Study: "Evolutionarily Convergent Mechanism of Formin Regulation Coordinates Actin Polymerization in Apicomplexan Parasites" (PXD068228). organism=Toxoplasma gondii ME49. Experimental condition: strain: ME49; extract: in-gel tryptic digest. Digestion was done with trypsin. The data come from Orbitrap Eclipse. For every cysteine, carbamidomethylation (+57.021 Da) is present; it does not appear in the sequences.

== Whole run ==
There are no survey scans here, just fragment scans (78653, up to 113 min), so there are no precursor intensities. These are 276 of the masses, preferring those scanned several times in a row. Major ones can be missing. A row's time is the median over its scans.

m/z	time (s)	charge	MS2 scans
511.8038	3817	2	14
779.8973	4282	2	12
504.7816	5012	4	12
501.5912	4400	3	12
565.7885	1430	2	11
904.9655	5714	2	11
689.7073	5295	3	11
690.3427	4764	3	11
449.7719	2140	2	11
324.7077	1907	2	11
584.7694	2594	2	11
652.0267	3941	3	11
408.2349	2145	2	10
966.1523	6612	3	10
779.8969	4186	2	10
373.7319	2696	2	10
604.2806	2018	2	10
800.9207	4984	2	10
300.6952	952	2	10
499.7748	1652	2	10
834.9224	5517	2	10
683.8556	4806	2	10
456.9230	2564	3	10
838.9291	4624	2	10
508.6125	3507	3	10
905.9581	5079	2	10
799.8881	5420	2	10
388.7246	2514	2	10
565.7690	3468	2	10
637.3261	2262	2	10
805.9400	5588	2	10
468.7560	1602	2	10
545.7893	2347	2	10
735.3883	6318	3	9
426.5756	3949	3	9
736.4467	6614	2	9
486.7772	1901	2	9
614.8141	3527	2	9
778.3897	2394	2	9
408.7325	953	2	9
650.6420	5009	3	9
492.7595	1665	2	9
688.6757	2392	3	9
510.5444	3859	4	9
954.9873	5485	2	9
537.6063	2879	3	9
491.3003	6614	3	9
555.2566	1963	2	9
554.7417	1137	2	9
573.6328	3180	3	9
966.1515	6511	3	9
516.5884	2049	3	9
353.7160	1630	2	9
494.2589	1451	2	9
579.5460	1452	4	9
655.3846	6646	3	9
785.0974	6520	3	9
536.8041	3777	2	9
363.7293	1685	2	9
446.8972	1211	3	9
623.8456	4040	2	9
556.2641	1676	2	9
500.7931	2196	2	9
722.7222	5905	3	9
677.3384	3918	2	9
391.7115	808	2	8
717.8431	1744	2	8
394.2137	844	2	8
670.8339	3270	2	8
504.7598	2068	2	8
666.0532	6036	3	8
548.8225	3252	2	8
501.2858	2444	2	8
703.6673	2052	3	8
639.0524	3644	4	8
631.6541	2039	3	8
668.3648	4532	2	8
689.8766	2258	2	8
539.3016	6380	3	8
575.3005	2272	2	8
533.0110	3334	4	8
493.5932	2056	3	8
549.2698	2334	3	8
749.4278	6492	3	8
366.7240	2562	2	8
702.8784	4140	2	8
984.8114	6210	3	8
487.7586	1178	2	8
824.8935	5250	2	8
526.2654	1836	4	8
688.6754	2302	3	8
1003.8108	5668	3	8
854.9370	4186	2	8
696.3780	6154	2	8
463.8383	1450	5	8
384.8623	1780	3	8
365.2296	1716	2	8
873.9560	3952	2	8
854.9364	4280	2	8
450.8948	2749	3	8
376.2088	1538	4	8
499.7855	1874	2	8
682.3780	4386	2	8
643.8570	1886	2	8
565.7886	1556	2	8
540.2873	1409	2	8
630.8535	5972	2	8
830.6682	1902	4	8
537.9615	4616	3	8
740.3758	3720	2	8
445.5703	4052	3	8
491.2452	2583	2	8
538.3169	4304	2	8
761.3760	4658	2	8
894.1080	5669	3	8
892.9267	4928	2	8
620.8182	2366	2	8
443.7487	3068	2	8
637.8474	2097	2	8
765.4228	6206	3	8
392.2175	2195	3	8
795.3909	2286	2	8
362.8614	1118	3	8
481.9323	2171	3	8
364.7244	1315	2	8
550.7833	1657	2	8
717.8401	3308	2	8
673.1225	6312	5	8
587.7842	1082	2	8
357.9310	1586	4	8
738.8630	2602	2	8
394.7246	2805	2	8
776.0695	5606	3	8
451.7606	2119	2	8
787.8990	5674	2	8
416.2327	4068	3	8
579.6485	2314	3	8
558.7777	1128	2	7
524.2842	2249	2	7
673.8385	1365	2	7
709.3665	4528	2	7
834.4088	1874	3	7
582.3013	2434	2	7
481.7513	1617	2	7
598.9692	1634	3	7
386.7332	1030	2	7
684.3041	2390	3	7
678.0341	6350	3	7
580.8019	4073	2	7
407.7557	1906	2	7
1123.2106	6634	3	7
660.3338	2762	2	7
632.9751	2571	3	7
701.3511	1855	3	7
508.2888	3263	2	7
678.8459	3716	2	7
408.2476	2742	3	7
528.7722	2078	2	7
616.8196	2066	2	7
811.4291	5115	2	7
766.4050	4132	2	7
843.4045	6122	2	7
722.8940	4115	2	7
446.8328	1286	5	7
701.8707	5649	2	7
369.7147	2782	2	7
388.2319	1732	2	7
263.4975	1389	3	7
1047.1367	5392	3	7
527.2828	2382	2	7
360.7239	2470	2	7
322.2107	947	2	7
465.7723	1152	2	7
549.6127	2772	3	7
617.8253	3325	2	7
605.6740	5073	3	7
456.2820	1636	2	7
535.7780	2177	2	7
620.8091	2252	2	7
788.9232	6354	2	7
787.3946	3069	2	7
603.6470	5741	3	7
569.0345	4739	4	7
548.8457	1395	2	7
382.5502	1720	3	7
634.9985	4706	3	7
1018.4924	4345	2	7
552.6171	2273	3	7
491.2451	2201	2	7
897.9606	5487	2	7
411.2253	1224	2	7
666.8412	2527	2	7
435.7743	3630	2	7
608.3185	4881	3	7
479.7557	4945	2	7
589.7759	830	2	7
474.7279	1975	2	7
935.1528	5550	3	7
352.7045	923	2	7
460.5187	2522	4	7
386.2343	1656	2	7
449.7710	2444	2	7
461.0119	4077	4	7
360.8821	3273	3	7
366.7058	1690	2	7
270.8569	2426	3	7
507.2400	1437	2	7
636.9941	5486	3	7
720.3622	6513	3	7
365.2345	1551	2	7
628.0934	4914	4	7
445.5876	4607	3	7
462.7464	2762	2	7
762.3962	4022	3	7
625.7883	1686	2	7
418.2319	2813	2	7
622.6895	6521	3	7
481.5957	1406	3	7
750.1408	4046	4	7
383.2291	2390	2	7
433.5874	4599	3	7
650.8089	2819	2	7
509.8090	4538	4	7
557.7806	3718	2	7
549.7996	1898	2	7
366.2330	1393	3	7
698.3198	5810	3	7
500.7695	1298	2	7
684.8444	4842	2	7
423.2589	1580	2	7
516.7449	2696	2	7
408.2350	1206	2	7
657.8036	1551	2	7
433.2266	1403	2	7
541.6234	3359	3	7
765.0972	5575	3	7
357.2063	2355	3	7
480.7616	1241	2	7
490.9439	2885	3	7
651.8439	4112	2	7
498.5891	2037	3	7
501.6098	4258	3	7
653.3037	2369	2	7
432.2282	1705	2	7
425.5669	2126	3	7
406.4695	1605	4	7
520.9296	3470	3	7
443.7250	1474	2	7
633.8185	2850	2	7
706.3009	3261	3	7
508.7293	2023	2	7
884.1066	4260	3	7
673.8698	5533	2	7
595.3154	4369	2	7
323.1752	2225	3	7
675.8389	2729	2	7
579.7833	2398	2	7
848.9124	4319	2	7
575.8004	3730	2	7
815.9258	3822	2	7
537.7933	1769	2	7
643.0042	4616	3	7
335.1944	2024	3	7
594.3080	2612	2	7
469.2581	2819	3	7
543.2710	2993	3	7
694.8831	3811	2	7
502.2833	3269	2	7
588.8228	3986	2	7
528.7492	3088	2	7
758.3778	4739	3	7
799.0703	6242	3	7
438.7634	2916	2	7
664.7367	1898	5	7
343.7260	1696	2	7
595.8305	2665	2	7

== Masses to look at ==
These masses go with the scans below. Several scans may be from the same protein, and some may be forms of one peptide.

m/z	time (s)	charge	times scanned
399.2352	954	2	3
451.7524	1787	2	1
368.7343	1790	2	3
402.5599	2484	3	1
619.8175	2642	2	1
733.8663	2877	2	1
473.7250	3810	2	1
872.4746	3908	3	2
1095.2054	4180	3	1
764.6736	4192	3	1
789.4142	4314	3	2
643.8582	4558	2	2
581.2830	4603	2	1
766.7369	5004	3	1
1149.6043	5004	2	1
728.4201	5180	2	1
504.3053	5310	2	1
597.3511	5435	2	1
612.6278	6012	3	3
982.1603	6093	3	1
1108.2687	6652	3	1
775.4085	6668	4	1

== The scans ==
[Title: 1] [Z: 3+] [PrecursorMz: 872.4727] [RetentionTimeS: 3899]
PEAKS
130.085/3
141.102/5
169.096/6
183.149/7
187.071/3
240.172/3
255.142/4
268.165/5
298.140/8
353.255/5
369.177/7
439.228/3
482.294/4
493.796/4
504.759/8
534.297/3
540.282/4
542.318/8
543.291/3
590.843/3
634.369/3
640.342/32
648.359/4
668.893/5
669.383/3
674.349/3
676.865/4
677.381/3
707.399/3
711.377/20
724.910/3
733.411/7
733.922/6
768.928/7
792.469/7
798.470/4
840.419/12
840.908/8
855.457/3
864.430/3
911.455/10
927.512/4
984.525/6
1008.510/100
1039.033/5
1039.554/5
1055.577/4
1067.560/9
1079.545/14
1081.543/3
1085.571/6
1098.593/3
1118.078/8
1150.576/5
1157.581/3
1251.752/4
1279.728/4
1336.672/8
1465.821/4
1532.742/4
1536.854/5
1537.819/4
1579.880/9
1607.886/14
Candidate peptides: {"LGPLTGPRPPPPVGEAAPAEAPSPSPR": 0.99}
Matched peaks: 1008.510 (y10), 640.342 (y6), 711.377 (y7), 1607.886 (b17), 1079.545 (y11), 840.419 (y8), 911.455 (y9), 1067.560 (y22++), 1336.672 (y14), 504.759 (y10++), 298.140 (internal PAE), 542.318 (b11++), 1118.078 (y23++), 369.177 (internal EAAP), 733.411 (b15++), 768.928 (b16++), 792.469 (b8), 169.096 (internal AP), 1536.854 (b16), 1150.576 (y12), 668.893 (b14++), 268.165 (b3), 1039.033 (y21++), 141.102 (internal AP-CO), 1532.742 (y16), 493.796 (b10++), 1279.728 (b13), 1251.752 (a13), 1465.821 (b15), 255.142 (y2-NH3), 482.294 (b5), 540.282 (y11++), 590.843 (b12++), 724.910 (b15-NH3++), 439.228 (y4-NH3), 187.071 (internal GE), 240.172 (a3), 543.291 (y5)

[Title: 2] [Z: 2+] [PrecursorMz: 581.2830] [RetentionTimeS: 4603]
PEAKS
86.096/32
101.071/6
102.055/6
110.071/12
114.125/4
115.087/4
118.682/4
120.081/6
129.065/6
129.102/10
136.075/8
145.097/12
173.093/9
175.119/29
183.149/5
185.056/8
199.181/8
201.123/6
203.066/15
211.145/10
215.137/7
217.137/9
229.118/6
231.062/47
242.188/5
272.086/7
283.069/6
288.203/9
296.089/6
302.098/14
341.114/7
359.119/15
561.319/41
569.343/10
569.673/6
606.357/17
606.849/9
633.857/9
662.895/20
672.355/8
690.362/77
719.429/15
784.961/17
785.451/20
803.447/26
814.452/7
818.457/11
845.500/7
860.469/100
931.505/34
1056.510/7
Candidate peptides: {"DDAGLECLLR": 0.99}
Matched peaks: 860.469 (y7), 690.362 (y5), 231.062 (b2), 561.319 (y4), 931.505 (y8), 86.096 (imm. L/I), 175.119 (y1), 803.447 (y6), 203.066 (a2), 359.119 (b4), 302.098 (b3), 288.203 (y2), 672.355 (y5-H2O), 341.114 (b4-H2O), 102.055 (imm. E), 101.071 (internal AG-CO), 129.065 (internal AG)

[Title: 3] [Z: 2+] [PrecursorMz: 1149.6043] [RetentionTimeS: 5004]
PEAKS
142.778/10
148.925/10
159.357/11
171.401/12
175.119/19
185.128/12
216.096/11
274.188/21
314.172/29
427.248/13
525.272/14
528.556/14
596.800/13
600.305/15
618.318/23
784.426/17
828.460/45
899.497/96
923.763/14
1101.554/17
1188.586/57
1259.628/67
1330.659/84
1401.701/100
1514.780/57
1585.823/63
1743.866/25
Candidate peptides: {"LAELQSAALAAASSDAPISGAEVR": 0.99}
Matched peaks: 1401.701 (y15), 899.497 (y9), 1330.659 (y14), 1259.628 (y13), 1585.823 (y17), 1188.586 (y12), 1514.780 (y16), 828.460 (y8), 314.172 (b3), 1743.866 (y19), 618.318 (y6), 274.188 (y2), 175.119 (y1), 1101.554 (y11), 784.426 (b8), 600.305 (y6-H2O), 185.128 (b2), 216.096 (internal QS)

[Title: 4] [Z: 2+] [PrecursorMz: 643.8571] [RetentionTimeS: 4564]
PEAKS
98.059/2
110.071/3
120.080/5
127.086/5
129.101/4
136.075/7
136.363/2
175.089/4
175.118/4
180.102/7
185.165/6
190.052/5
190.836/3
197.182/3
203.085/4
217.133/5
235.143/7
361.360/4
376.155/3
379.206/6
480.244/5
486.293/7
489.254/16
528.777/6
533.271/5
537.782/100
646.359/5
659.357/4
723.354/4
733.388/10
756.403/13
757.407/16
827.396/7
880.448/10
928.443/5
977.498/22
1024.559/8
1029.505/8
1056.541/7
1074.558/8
Candidate peptides: {"LVPPFSLSAAER": 0.99}
Matched peaks: 537.782 (y10++), 977.498 (y9), 489.254 (y9++), 880.448 (y8), 733.388 (y7), 1074.558 (y10), 1056.541 (y10-H2O), 185.165 (a2), 528.777 (y10-H2O++), 480.244 (y9-H2O++), 120.080 (imm. F), 646.359 (y6), 533.271 (y5), 175.118 (y1)

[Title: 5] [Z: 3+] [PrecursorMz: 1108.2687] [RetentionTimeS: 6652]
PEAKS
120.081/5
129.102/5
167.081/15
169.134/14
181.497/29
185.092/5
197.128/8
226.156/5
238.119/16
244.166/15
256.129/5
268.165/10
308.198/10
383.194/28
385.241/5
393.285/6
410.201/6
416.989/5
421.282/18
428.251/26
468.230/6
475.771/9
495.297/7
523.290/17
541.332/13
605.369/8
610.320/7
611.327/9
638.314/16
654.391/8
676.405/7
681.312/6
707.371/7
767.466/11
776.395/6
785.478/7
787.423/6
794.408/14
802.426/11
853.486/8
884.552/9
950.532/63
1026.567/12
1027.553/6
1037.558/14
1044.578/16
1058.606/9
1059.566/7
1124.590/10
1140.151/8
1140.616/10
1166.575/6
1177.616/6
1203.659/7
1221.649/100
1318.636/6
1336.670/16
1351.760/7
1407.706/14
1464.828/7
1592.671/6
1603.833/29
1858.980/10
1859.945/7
Candidate peptides: {"IGTLVSTLVCPPLLPSAPVADPSSPPSQLPSPK": 0.99}
Matched peaks: 1221.649 (y12), 950.532 (y9), 1603.833 (y16), 383.194 (internal PVAD), 428.251 (y4), 421.282 (internal PPLL), 523.290 (internal PPSQL), 1044.578 (b10), 238.119 (internal PSA-H2O), 1336.670 (y13), 167.081 (internal PS-H2O), 244.166 (y2), 169.134 (internal PV-CO), 1037.558 (y10), 1407.706 (y14), 541.332 (y5), 1026.567 (b10-H2O), 802.426 (y16++), 767.466 (b8-H2O), 1858.980 (y19), 308.198 (internal PPL), 268.165 (internal APV), 1124.590 (y11), 611.327 (y12++), 884.552 (b9), 475.771 (y9++), 853.486 (y8), 197.128 (internal PV), 654.391 (b7-H2O), 605.369 (internal PPLLPS), 785.478 (b8), 610.320 (internal PSQLPS), 1351.760 (b13), 1464.828 (b14), 1203.659 (y12-H2O), 410.201 (internal PPSQ), 468.230 (internal CPPL), 226.156 (y2-H2O), 256.129 (internal PSA), 385.241 (b4), 185.092 (internal PS), 129.102 (y1-H2O)

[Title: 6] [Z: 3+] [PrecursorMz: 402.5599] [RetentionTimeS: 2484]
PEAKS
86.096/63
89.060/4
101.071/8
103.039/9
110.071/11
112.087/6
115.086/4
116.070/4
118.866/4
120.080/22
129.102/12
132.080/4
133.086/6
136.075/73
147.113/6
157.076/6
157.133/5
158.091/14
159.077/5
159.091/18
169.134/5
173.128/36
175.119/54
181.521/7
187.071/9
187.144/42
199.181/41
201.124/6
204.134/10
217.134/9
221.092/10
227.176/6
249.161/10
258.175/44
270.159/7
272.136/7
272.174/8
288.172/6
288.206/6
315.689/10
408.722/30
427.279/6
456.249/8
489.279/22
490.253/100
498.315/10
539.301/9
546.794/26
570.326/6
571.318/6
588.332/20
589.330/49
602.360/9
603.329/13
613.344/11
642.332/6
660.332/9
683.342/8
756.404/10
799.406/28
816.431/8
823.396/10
Candidate peptides: {"LLYGEDALRR": 0.99}
Matched peaks: 490.253 (y8++), 136.075 (imm. Y), 86.096 (imm. L/I), 175.119 (y1), 258.175 (y4++), 199.181 (a2), 408.722 (y7++), 799.406 (y7-NH3), 546.794 (y9++), 158.091 (y1-NH3), 613.344 (y5-NH3), 221.092 (internal YG), 498.315 (y4-NH3), 315.689 (y5++), 187.071 (internal GE), 816.431 (y7), 227.176 (b2), 112.087 (imm. R-NH3), 427.279 (y3-NH3), 159.077 (internal GE-CO)

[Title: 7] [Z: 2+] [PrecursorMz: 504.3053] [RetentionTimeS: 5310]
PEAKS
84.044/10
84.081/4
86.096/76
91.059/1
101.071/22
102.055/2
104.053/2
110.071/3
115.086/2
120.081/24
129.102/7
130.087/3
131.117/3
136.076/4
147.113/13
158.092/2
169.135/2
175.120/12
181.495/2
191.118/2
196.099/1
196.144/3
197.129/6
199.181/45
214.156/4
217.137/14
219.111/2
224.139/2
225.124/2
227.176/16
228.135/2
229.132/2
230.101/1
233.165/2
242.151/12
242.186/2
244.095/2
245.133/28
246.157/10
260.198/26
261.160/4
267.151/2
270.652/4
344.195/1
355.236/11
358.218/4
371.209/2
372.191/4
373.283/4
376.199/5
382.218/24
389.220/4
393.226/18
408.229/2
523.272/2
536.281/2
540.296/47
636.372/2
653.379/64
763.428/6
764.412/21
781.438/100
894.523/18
Candidate peptides: {"LLQLFFAR": 0.99}
Matched peaks: 781.438 (y6), 86.096 (imm. L/I), 653.379 (y5), 540.296 (y4), 199.181 (a2), 120.081 (imm. F), 101.071 (imm. Q), 764.412 (y6-NH3), 894.523 (y7), 393.226 (y3), 227.176 (b2), 242.151 (internal LQ), 175.120 (y1), 355.236 (b3), 84.044 (imm. Q-NH3), 246.157 (y2), 376.199 (y3-NH3), 214.156 (internal LQ-CO), 389.220 (internal QLF), 270.652 (y4++), 261.160 (internal LF), 233.165 (internal LF-CO), 523.272 (y4-NH3), 158.092 (y1-NH3), 408.229 (internal LFF), 229.132 (y2-NH3)

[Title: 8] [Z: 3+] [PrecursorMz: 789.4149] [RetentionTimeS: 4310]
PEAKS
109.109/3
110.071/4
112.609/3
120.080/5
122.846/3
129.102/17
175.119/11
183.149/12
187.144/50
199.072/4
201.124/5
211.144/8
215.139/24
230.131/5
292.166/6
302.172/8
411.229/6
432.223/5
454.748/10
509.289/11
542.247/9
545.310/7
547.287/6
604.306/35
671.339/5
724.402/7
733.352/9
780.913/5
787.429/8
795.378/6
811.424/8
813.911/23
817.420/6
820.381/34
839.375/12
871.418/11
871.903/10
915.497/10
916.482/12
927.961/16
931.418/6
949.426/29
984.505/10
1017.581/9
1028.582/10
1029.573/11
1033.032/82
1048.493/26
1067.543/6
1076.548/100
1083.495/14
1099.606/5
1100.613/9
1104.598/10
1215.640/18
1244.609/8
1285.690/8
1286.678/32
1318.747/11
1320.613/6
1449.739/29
Candidate peptides: {"TLSPLLDREPPVVESEGSVGER": 0.99}
Matched peaks: 1076.548 (y20++), 1033.032 (y19++), 187.144 (a2), 604.306 (y6), 820.381 (y8), 949.426 (y9), 1048.493 (y10), 215.139 (b2), 813.911 (y15++), 927.961 (y17++), 183.149 (internal PL-CO), 871.418 (y16++), 1318.747 (b12), 175.119 (y1), 1104.598 (b10-H2O), 984.505 (y18++), 733.352 (y7), 211.144 (internal PL), 302.172 (b3), 1244.609 (y12), 724.402 (internal PLLDRE), 547.287 (y5), 931.418 (y9-H2O), 1067.543 (y20-H2O++), 671.339 (y13++), 201.124 (internal LS)

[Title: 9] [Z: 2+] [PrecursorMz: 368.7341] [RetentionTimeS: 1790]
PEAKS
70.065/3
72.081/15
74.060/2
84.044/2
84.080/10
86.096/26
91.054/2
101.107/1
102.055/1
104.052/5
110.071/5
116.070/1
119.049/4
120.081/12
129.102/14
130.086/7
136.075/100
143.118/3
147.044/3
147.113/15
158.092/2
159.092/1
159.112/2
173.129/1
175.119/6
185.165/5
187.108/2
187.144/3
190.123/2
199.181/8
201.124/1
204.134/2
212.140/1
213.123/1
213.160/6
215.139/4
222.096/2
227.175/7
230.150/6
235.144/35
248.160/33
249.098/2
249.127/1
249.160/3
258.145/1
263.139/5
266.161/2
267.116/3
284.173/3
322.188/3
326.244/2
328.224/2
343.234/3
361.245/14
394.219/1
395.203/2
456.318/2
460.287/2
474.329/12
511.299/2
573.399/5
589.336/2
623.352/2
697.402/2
Candidate peptides: unknown

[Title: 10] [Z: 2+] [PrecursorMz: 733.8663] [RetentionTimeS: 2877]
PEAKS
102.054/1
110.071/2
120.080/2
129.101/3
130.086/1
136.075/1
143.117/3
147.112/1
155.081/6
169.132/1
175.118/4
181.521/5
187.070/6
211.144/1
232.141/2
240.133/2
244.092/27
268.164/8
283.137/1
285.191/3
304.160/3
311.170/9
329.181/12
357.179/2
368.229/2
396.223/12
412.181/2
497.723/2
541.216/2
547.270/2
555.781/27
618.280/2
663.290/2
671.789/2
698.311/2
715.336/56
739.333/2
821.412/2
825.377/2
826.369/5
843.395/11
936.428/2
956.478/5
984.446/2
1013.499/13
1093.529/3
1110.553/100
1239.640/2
Candidate peptides: {"ADGLPGLQPGQEER": 0.99}
Matched peaks: 1110.553 (y10), 715.336 (y6), 555.781 (y10++), 244.092 (b3), 1013.499 (y9), 329.181 (a4), 396.223 (internal PGLQ), 843.395 (y7), 268.164 (internal GLP), 155.081 (internal PG), 187.070 (b2), 826.369 (y7-NH3), 956.478 (y8), 175.118 (y1), 1093.529 (y10-NH3), 304.160 (y2), 547.270 (y10-NH3++), 357.179 (b4), 698.311 (y6-NH3), 825.377 (y7-H2O), 618.280 (y5), 412.181 (internal PGQE), 211.144 (internal LP), 102.054 (imm. E)

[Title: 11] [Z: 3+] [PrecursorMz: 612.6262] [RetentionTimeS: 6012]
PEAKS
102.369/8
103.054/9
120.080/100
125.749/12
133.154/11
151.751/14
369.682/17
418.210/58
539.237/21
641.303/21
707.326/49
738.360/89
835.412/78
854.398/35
Candidate peptides: {"HAGWSPAFFPPFFGDR": 0.90}
Matched peaks: 120.080 (imm. F), 738.360 (y6), 835.412 (y7), 418.210 (y7++), 707.326 (b7), 854.398 (b8), 641.303 (y5), 539.237 (b5), 369.682 (y6++)

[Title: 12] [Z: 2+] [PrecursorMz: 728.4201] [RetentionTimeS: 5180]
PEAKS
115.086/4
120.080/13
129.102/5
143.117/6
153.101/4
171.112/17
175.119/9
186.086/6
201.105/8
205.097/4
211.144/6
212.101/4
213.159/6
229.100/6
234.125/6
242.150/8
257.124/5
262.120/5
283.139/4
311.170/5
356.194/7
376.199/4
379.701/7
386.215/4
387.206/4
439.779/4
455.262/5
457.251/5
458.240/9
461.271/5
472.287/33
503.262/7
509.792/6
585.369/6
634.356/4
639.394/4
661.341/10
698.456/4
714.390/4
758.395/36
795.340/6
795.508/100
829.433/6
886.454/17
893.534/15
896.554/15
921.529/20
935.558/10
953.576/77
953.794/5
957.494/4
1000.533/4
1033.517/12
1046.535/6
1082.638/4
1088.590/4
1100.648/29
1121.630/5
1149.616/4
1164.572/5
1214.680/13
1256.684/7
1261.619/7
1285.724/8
Candidate peptides: {"VAANFGTPLLPSLR": 0.99}
Matched peaks: 795.508 (y7), 953.576 (y9), 472.287 (y4), 1100.648 (y10), 171.112 (b2), 896.554 (y8), 120.080 (imm. F), 1214.680 (y11), 935.558 (y9-H2O), 175.119 (y1), 1285.724 (y12), 242.150 (b3), 356.194 (b4), 503.262 (b5), 585.369 (y5), 186.086 (internal AN), 211.144 (internal PL), 143.117 (a2), 234.125 (internal NF-CO), 257.124 (internal AAN), 455.262 (y4-NH3), 262.120 (internal NF), 1082.638 (y10-H2O), 205.097 (internal FG), 698.456 (y6), 439.779 (y8-H2O++), 634.356 (y12-H2O++), 153.101 (b2-H2O)

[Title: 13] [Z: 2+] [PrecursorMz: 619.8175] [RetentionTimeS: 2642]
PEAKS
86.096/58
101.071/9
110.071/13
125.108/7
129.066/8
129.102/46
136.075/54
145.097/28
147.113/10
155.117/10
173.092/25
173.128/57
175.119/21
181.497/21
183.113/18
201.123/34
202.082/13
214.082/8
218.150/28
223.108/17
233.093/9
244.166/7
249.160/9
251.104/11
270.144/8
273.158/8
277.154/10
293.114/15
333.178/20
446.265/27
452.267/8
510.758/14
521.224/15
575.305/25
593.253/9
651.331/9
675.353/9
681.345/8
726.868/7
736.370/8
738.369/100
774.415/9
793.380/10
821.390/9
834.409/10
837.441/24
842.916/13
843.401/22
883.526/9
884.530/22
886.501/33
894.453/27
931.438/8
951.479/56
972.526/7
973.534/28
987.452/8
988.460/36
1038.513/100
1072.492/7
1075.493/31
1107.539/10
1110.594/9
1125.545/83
Candidate peptides: {"LSSGGVYELDAK": 0.99}
Matched peaks: 1038.513 (y10), 738.369 (y6), 1125.545 (y11), 86.096 (imm. L/I), 173.128 (a2), 951.479 (y9), 136.075 (imm. Y), 129.102 (y1-H2O), 201.123 (b2), 218.150 (y2), 446.265 (y4), 894.453 (y8), 575.305 (y5), 837.441 (y7), 333.178 (y3), 183.113 (b2-H2O), 293.114 (internal YE), 521.224 (internal YELD), 510.758 (y10-H2O++), 202.082 (internal SGG), 147.113 (y1), 793.380 (b8), 1107.539 (y11-H2O), 270.144 (b3-H2O)

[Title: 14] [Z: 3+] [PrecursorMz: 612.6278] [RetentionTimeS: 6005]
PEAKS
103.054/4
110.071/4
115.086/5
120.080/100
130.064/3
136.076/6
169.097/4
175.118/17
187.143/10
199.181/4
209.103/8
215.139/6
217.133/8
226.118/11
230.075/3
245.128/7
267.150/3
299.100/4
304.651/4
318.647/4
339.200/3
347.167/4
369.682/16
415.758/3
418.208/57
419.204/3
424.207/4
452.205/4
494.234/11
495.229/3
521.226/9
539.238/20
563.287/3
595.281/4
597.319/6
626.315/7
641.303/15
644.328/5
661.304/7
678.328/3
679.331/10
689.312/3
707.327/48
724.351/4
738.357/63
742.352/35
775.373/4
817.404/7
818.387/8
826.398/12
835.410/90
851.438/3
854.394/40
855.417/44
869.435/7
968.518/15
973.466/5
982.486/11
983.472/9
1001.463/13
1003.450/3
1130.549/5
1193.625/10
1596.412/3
The same precursor as scan 11 and at about the same time. The peaks in common include scan 11's b5, b7, b8, y5, y6, y6++, y7 and y7++.
Candidate peptides: {"HAGWSPAFFPPFFGDR": 0.99}
Matched peaks: 120.080 (imm. F), 835.410 (y7), 738.357 (y6), 418.208 (y7++), 707.327 (b7), 854.394 (b8), 539.238 (b5), 175.118 (y1), 369.682 (y6++), 641.303 (y5), 1001.463 (b9), 826.398 (a8), 982.486 (y8), 494.234 (y4), 679.331 (a7), 521.226 (b5-H2O), 818.387 (y7-NH3), 209.103 (b2), 217.133 (internal FP-CO), 245.128 (internal FP), 817.404 (y7-H2O), 973.466 (a9), 452.205 (b4), 424.207 (a4), 347.167 (y3), 318.647 (b6++), 110.071 (imm. H), 169.097 (internal PA), 689.312 (b7-H2O)
Another precursor seems to contribute: TLDNSLPQLLEYQFR [z=3] - 215.139 (b2), 644.328 (b6), 742.352 (y5), 869.435 (b8), 968.518 (y7), 1193.625 (y9)

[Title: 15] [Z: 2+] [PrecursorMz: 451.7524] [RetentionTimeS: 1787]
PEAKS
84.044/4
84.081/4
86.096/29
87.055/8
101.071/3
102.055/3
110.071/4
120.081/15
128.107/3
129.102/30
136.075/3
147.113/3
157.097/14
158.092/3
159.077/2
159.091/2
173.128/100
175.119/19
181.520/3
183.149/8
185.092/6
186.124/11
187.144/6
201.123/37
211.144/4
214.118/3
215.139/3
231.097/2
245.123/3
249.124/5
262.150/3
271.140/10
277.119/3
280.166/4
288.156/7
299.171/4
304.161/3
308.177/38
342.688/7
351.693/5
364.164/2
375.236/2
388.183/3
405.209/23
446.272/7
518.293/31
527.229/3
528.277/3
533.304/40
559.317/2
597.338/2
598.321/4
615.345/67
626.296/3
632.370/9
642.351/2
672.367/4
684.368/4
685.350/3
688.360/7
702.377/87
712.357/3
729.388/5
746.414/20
Candidate peptides: {"SLSPLTER": 0.99}
Matched peaks: 173.128 (a2), 702.377 (y6), 615.345 (y5), 308.177 (y5++), 201.123 (b2), 518.293 (y4), 86.096 (imm. L/I), 405.209 (y3), 175.119 (y1), 157.097 (internal SP-CO), 183.149 (internal PL-CO), 342.688 (y6-H2O++), 288.156 (b3), 187.144 (internal LT-CO), 185.092 (internal SP), 351.693 (y6++), 598.321 (y5-NH3), 84.044 (imm. E-H2O), 684.368 (y6-H2O), 299.171 (y5-H2O++), 211.144 (internal PL), 215.139 (internal LT), 388.183 (y3-NH3), 685.350 (y6-NH3), 158.092 (y1-NH3), 102.055 (imm. E), 304.161 (y2), 597.338 (y5-H2O), 231.097 (internal TE)

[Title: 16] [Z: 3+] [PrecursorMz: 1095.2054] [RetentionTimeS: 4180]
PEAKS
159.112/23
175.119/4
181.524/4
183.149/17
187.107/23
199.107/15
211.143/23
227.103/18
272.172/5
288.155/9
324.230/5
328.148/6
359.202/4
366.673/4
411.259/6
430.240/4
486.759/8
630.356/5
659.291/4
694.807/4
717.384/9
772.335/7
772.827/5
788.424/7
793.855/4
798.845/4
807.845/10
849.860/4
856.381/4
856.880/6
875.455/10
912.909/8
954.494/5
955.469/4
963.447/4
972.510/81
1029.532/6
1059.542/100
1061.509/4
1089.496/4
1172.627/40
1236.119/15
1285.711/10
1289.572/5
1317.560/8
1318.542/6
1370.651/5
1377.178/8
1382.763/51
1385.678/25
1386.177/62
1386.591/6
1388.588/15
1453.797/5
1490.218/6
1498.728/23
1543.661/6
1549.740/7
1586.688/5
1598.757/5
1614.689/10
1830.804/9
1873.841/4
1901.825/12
Candidate peptides: {"SVTPEPSDSVGREESGSEAPLISPSASSLASPR": 0.99}
Matched peaks: 1059.542 (y11), 972.510 (y10), 1386.177 (y28++ iso1), 1382.763 (y14), 1172.627 (y12), 1385.678 (y28++), 159.112 (a2), 211.143 (internal PL), 1498.728 (y30++), 187.107 (b2), 227.103 (internal PE), 183.149 (internal PL-CO), 1236.119 (y25++), 199.107 (internal TP), 1901.825 (b19), 1285.711 (y13), 875.455 (y9), 717.384 (y7), 1830.804 (b18), 288.155 (b3), 1377.178 (y28-NH3++), 486.759 (y10++), 788.424 (y8), 328.148 (internal TPE), 411.259 (internal PLIS), 1490.218 (y30-NH3++), 630.356 (y6), 954.494 (y10-H2O), 1453.797 (y15), 324.230 (internal PLI), 272.172 (y2), 175.119 (y1), 1873.841 (a19), 430.240 (y4), 359.202 (y3)

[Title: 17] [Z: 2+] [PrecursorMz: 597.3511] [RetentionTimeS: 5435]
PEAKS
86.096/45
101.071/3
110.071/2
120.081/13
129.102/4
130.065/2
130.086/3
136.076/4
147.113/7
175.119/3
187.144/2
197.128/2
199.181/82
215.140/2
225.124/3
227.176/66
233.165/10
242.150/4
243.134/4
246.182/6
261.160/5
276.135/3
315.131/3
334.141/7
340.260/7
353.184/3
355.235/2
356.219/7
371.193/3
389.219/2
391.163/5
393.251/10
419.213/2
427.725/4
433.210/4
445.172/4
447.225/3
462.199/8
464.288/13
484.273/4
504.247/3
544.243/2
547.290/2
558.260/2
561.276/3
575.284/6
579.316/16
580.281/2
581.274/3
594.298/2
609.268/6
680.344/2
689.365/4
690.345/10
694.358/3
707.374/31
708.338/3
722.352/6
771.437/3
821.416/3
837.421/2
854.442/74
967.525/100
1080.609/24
Candidate peptides: {"ILLFQDAFVK": 0.99}
Matched peaks: 967.525 (y8), 199.181 (a2), 854.442 (y7), 227.176 (b2), 86.096 (imm. L/I), 707.374 (y6), 1080.609 (y9), 579.316 (y5), 120.081 (imm. F), 464.288 (y4), 233.165 (internal LF-CO), 690.345 (y6-NH3), 393.251 (y3), 462.199 (internal FQDA), 340.260 (b3), 334.141 (internal DAF), 147.113 (y1), 246.182 (y2), 261.160 (internal LF), 391.163 (internal FQD), 689.365 (y6-H2O), 427.725 (y7++), 129.102 (y1-H2O), 433.210 (internal DAFV), 276.135 (internal FQ), 315.131 (internal QDA), 504.247 (internal LFQD), 101.071 (imm. Q), 130.086 (y1-NH3), 389.219 (internal LFQ), 837.421 (y7-NH3), 419.213 (y7-NH3++)

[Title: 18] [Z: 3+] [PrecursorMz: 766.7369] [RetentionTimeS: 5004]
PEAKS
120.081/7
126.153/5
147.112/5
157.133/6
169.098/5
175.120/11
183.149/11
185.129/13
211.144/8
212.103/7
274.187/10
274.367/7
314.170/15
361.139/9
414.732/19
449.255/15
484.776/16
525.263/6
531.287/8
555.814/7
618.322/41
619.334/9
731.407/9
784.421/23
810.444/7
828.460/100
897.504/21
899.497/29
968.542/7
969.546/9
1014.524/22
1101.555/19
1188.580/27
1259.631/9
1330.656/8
Same neutral mass as scan 3, in a different charge state and at about the same time. The peaks in common include scan 3's y2, y6, y8, y9, y11, y12, y13 and y14.
Candidate peptides: {"LAELQSAALAAASSDAPISGAEVR": 0.99}
Matched peaks: 828.460 (y8), 618.322 (y6), 899.497 (y9), 1188.580 (y12), 784.421 (b8), 1014.524 (y10), 897.504 (b9), 1101.555 (y11), 414.732 (y8++), 314.170 (b3), 185.129 (b2), 183.149 (internal PI-CO), 175.120 (y1), 274.187 (y2), 731.407 (y7), 1259.631 (y13), 969.546 (b10 iso1), 1330.656 (y14), 531.287 (y5), 211.144 (internal PI), 810.444 (y8-H2O), 968.542 (b10), 157.133 (a2), 169.098 (internal AP)

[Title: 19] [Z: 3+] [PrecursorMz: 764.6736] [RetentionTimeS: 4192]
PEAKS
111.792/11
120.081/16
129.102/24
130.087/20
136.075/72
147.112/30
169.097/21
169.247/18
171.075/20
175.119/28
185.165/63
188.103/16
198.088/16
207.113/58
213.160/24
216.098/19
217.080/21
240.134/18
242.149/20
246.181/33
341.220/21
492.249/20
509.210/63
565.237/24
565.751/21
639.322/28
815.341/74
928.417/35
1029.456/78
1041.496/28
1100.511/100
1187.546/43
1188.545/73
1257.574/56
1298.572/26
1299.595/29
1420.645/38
Candidate peptides: {"AYPAACTHYTDLLSYCTER": 0.90}
Matched peaks: 1029.456 (y17++), 815.341 (y6), 136.075 (imm. Y), 509.210 (b9-H2O++), 207.113 (a2), 1257.574 (y10), 1420.645 (y11), 928.417 (y7), 1041.496 (y8), 175.119 (y1), 565.237 (y4), 217.080 (internal TD), 169.097 (internal PA), 240.134 (internal PAA)

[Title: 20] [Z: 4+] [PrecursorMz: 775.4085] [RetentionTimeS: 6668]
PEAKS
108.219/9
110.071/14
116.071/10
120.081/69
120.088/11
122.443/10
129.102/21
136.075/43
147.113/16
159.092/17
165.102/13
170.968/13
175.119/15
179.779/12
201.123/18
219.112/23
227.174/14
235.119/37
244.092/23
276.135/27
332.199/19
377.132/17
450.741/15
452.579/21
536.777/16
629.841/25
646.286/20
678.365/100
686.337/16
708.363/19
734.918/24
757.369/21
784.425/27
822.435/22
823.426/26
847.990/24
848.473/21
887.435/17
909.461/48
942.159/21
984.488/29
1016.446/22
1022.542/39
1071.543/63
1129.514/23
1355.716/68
Candidate peptides: {"FQPSM[Oxidation]QDVQDVLLLIPHVLSPHANVER": 0.90}
Matched peaks: 678.365 (y12++), 120.081 (imm. F), 1355.716 (y12), 909.461 (y8), 1022.542 (y9), 235.119 (internal PH), 276.135 (b2), 629.841 (y11++), 847.990 (y15++), 244.092 (internal QD), 452.579 (y12+++), 201.123 (internal LS), 175.119 (y1), 110.071 (imm. H)

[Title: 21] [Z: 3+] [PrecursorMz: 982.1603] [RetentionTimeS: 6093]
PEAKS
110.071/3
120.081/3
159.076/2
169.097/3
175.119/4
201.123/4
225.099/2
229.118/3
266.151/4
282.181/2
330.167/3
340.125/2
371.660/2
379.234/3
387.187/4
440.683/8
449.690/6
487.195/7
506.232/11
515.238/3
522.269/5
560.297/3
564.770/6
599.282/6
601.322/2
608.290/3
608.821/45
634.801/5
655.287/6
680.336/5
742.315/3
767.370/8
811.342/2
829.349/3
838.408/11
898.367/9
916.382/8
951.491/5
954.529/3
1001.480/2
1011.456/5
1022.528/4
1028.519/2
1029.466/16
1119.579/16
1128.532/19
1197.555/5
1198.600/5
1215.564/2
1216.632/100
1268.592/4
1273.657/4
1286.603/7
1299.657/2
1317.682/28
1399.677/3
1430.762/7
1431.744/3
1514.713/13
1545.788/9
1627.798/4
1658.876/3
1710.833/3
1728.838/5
Candidate peptides: {"HSDFPASSSLVSALDITPPALASASPYSR": 0.99}
Matched peaks: 1216.632 (y12), 608.821 (y12++), 1317.682 (y13), 1128.532 (b11), 1119.579 (y11), 1029.466 (b10), 1514.713 (b15), 838.408 (y8), 506.232 (b10-H2O++), 1545.788 (y15), 898.367 (b9-H2O), 767.370 (y7), 916.382 (b9), 1286.603 (b13), 487.195 (b4), 1430.762 (y14), 599.282 (b12-H2O++), 564.770 (b11++), 449.690 (b9-H2O++), 655.287 (b6), 1728.838 (b17), 951.491 (y9), 522.269 (y4), 1197.555 (b12-H2O), 634.801 (b13-H2O++), 680.336 (y6), 1011.456 (b10-H2O), 387.187 (internal SALD), 1022.528 (y10), 201.123 (internal SL), 175.119 (y1), 1268.592 (b13-H2O), 266.151 (internal PPA), 1627.798 (b16), 608.290 (b12++), 1710.833 (b17-H2O), 379.234 (internal PPAL), 110.071 (imm. H), 1399.677 (b14), 330.167 (internal DIT), 169.097 (internal PA), 742.315 (b7), 229.118 (internal LD), 560.297 (y11++), 120.081 (imm. F), 829.349 (b8), 515.238 (b10++), 1658.876 (y16), 340.125 (b3), 811.342 (b8-H2O), 159.076 (internal AS), 1215.564 (b12), 225.099 (b2), 371.660 (b7++), 282.181 (internal PAL)

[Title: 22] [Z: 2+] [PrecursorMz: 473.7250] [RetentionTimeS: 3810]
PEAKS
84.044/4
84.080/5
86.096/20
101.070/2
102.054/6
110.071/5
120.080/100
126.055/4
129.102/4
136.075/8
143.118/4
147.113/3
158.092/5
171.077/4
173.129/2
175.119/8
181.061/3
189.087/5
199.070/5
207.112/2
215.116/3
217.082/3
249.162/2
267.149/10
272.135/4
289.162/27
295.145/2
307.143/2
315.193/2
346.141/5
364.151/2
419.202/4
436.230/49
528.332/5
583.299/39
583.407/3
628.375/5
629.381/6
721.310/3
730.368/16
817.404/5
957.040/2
Candidate peptides: {"ESFFFGGR": 0.99}
Matched peaks: 120.080 (imm. F), 436.230 (y4), 583.299 (y5), 289.162 (y3), 730.368 (y6), 267.149 (internal FF-CO), 175.119 (y1), 102.054 (a1), 199.070 (b2-H2O), 189.087 (a2), 346.141 (b3-H2O), 158.092 (y1-NH3), 817.404 (y7), 84.044 (imm. E-H2O), 272.135 (y3-NH3), 419.202 (y4-NH3), 217.082 (b2), 215.116 (y2-NH3), 295.145 (internal FF), 364.151 (b3)

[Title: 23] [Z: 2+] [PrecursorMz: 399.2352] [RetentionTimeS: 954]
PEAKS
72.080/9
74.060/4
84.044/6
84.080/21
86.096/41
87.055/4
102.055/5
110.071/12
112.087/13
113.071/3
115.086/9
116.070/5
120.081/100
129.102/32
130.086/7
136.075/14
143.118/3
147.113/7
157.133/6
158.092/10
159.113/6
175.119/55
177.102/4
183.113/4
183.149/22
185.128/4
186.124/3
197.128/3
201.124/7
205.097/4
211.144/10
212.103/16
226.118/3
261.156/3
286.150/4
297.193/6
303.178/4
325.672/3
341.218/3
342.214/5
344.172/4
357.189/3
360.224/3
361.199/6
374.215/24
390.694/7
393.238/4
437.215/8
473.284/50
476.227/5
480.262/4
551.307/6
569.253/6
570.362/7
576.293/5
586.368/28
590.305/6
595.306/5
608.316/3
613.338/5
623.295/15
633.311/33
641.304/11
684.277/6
Candidate peptides: {"GGPLVAQR": 0.99}
Matched peaks: 175.119 (y1), 473.284 (y4), 86.096 (imm. L/I), 586.368 (y5), 374.215 (y3), 212.103 (b3), 112.087 (imm. R-NH3), 158.092 (y1-NH3), 72.080 (imm. V), 84.044 (imm. Q-NH3), 342.214 (y6++), 286.150 (y2-NH3), 303.178 (y2), 87.055 (a2), 357.189 (y3-NH3)

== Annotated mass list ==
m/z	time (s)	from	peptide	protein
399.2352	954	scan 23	GGPLVAQR	Uncharacterized protein (S8GIN8)
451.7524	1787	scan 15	SLSPLTER	TGRH88_015880
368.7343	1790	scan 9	unassigned	-
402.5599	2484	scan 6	LLYGEDALRR	Uncharacterized protein (S8GIN8)
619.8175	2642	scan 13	LSSGGVYELDAK	Uncharacterized protein (S8GIN8)
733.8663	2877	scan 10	ADGLPGLQPGQEER	Uncharacterized protein (S8GIN8)
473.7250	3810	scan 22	ESFFFGGR	Uncharacterized protein (S8GIN8)
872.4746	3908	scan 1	LGPLTGPRPPPPVGEAAPAEAPSPSPR	TGRH88_015880
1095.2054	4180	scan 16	SVTPEPSDSVGREESGSEAPLISPSASSLASPR	TGRH88_015880
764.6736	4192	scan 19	AYPAACTHYTDLLSYCTER	Uncharacterized protein (S8GIN8)
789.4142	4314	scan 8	TLSPLLDREPPVVESEGSVGER	TGRH88_015880
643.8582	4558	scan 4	LVPPFSLSAAER	Uncharacterized protein (S8GIN8)
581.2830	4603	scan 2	DDAGLECLLR	Uncharacterized protein (S8GIN8)
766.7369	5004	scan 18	LAELQSAALAAASSDAPISGAEVR	Uncharacterized protein (S8GIN8)
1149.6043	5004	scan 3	LAELQSAALAAASSDAPISGAEVR	Uncharacterized protein (S8GIN8)
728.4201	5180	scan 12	VAANFGTPLLPSLR	Uncharacterized protein (S8GIN8)
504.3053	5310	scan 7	LLQLFFAR	Uncharacterized protein (S8GIN8)
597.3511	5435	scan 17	ILLFQDAFVK	Uncharacterized protein (S8GIN8)
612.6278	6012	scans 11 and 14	HAGWSPAFFPPFFGDR	Uncharacterized protein (S8GIN8)
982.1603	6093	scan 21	HSDFPASSSLVSALDITPPALASASPYSR	Uncharacterized protein (S8GIN8)
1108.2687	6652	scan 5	IGTLVSTLVCPPLLPSAPVADPSSPPSQLPSPK	Uncharacterized protein (S8GIN8)
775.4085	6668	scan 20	FQPSM[Oxidation]QDVQDVLLLIPHVLSPHANVER	Uncharacterized protein (S8GIN8)

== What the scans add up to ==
- Scans 1, 8, 15 and 16: 4 peptides of Cysteine repeat modular protein B (TGRH88_015880, A0A7J6KC99). These scans cover residues 7449-7470, 7493-7533 and 7547-7573 of its 7603 residues.
- Scans 2, 3, 4, 5, 6, 7, 10, 11, 12, 13, 14, 17, 18, 19, 20, 21, 22 and 23: 16 peptides of Uncharacterized protein (TGME49_269290, S8GIN8). These scans cover residues 130-153, 213-222, 383-415, 489-523, 533-544, 558-579, 585-594, 695-706, 750-759, 929-944, 991-1009, 1171-1192 and 1224-1252 of its 4668 residues.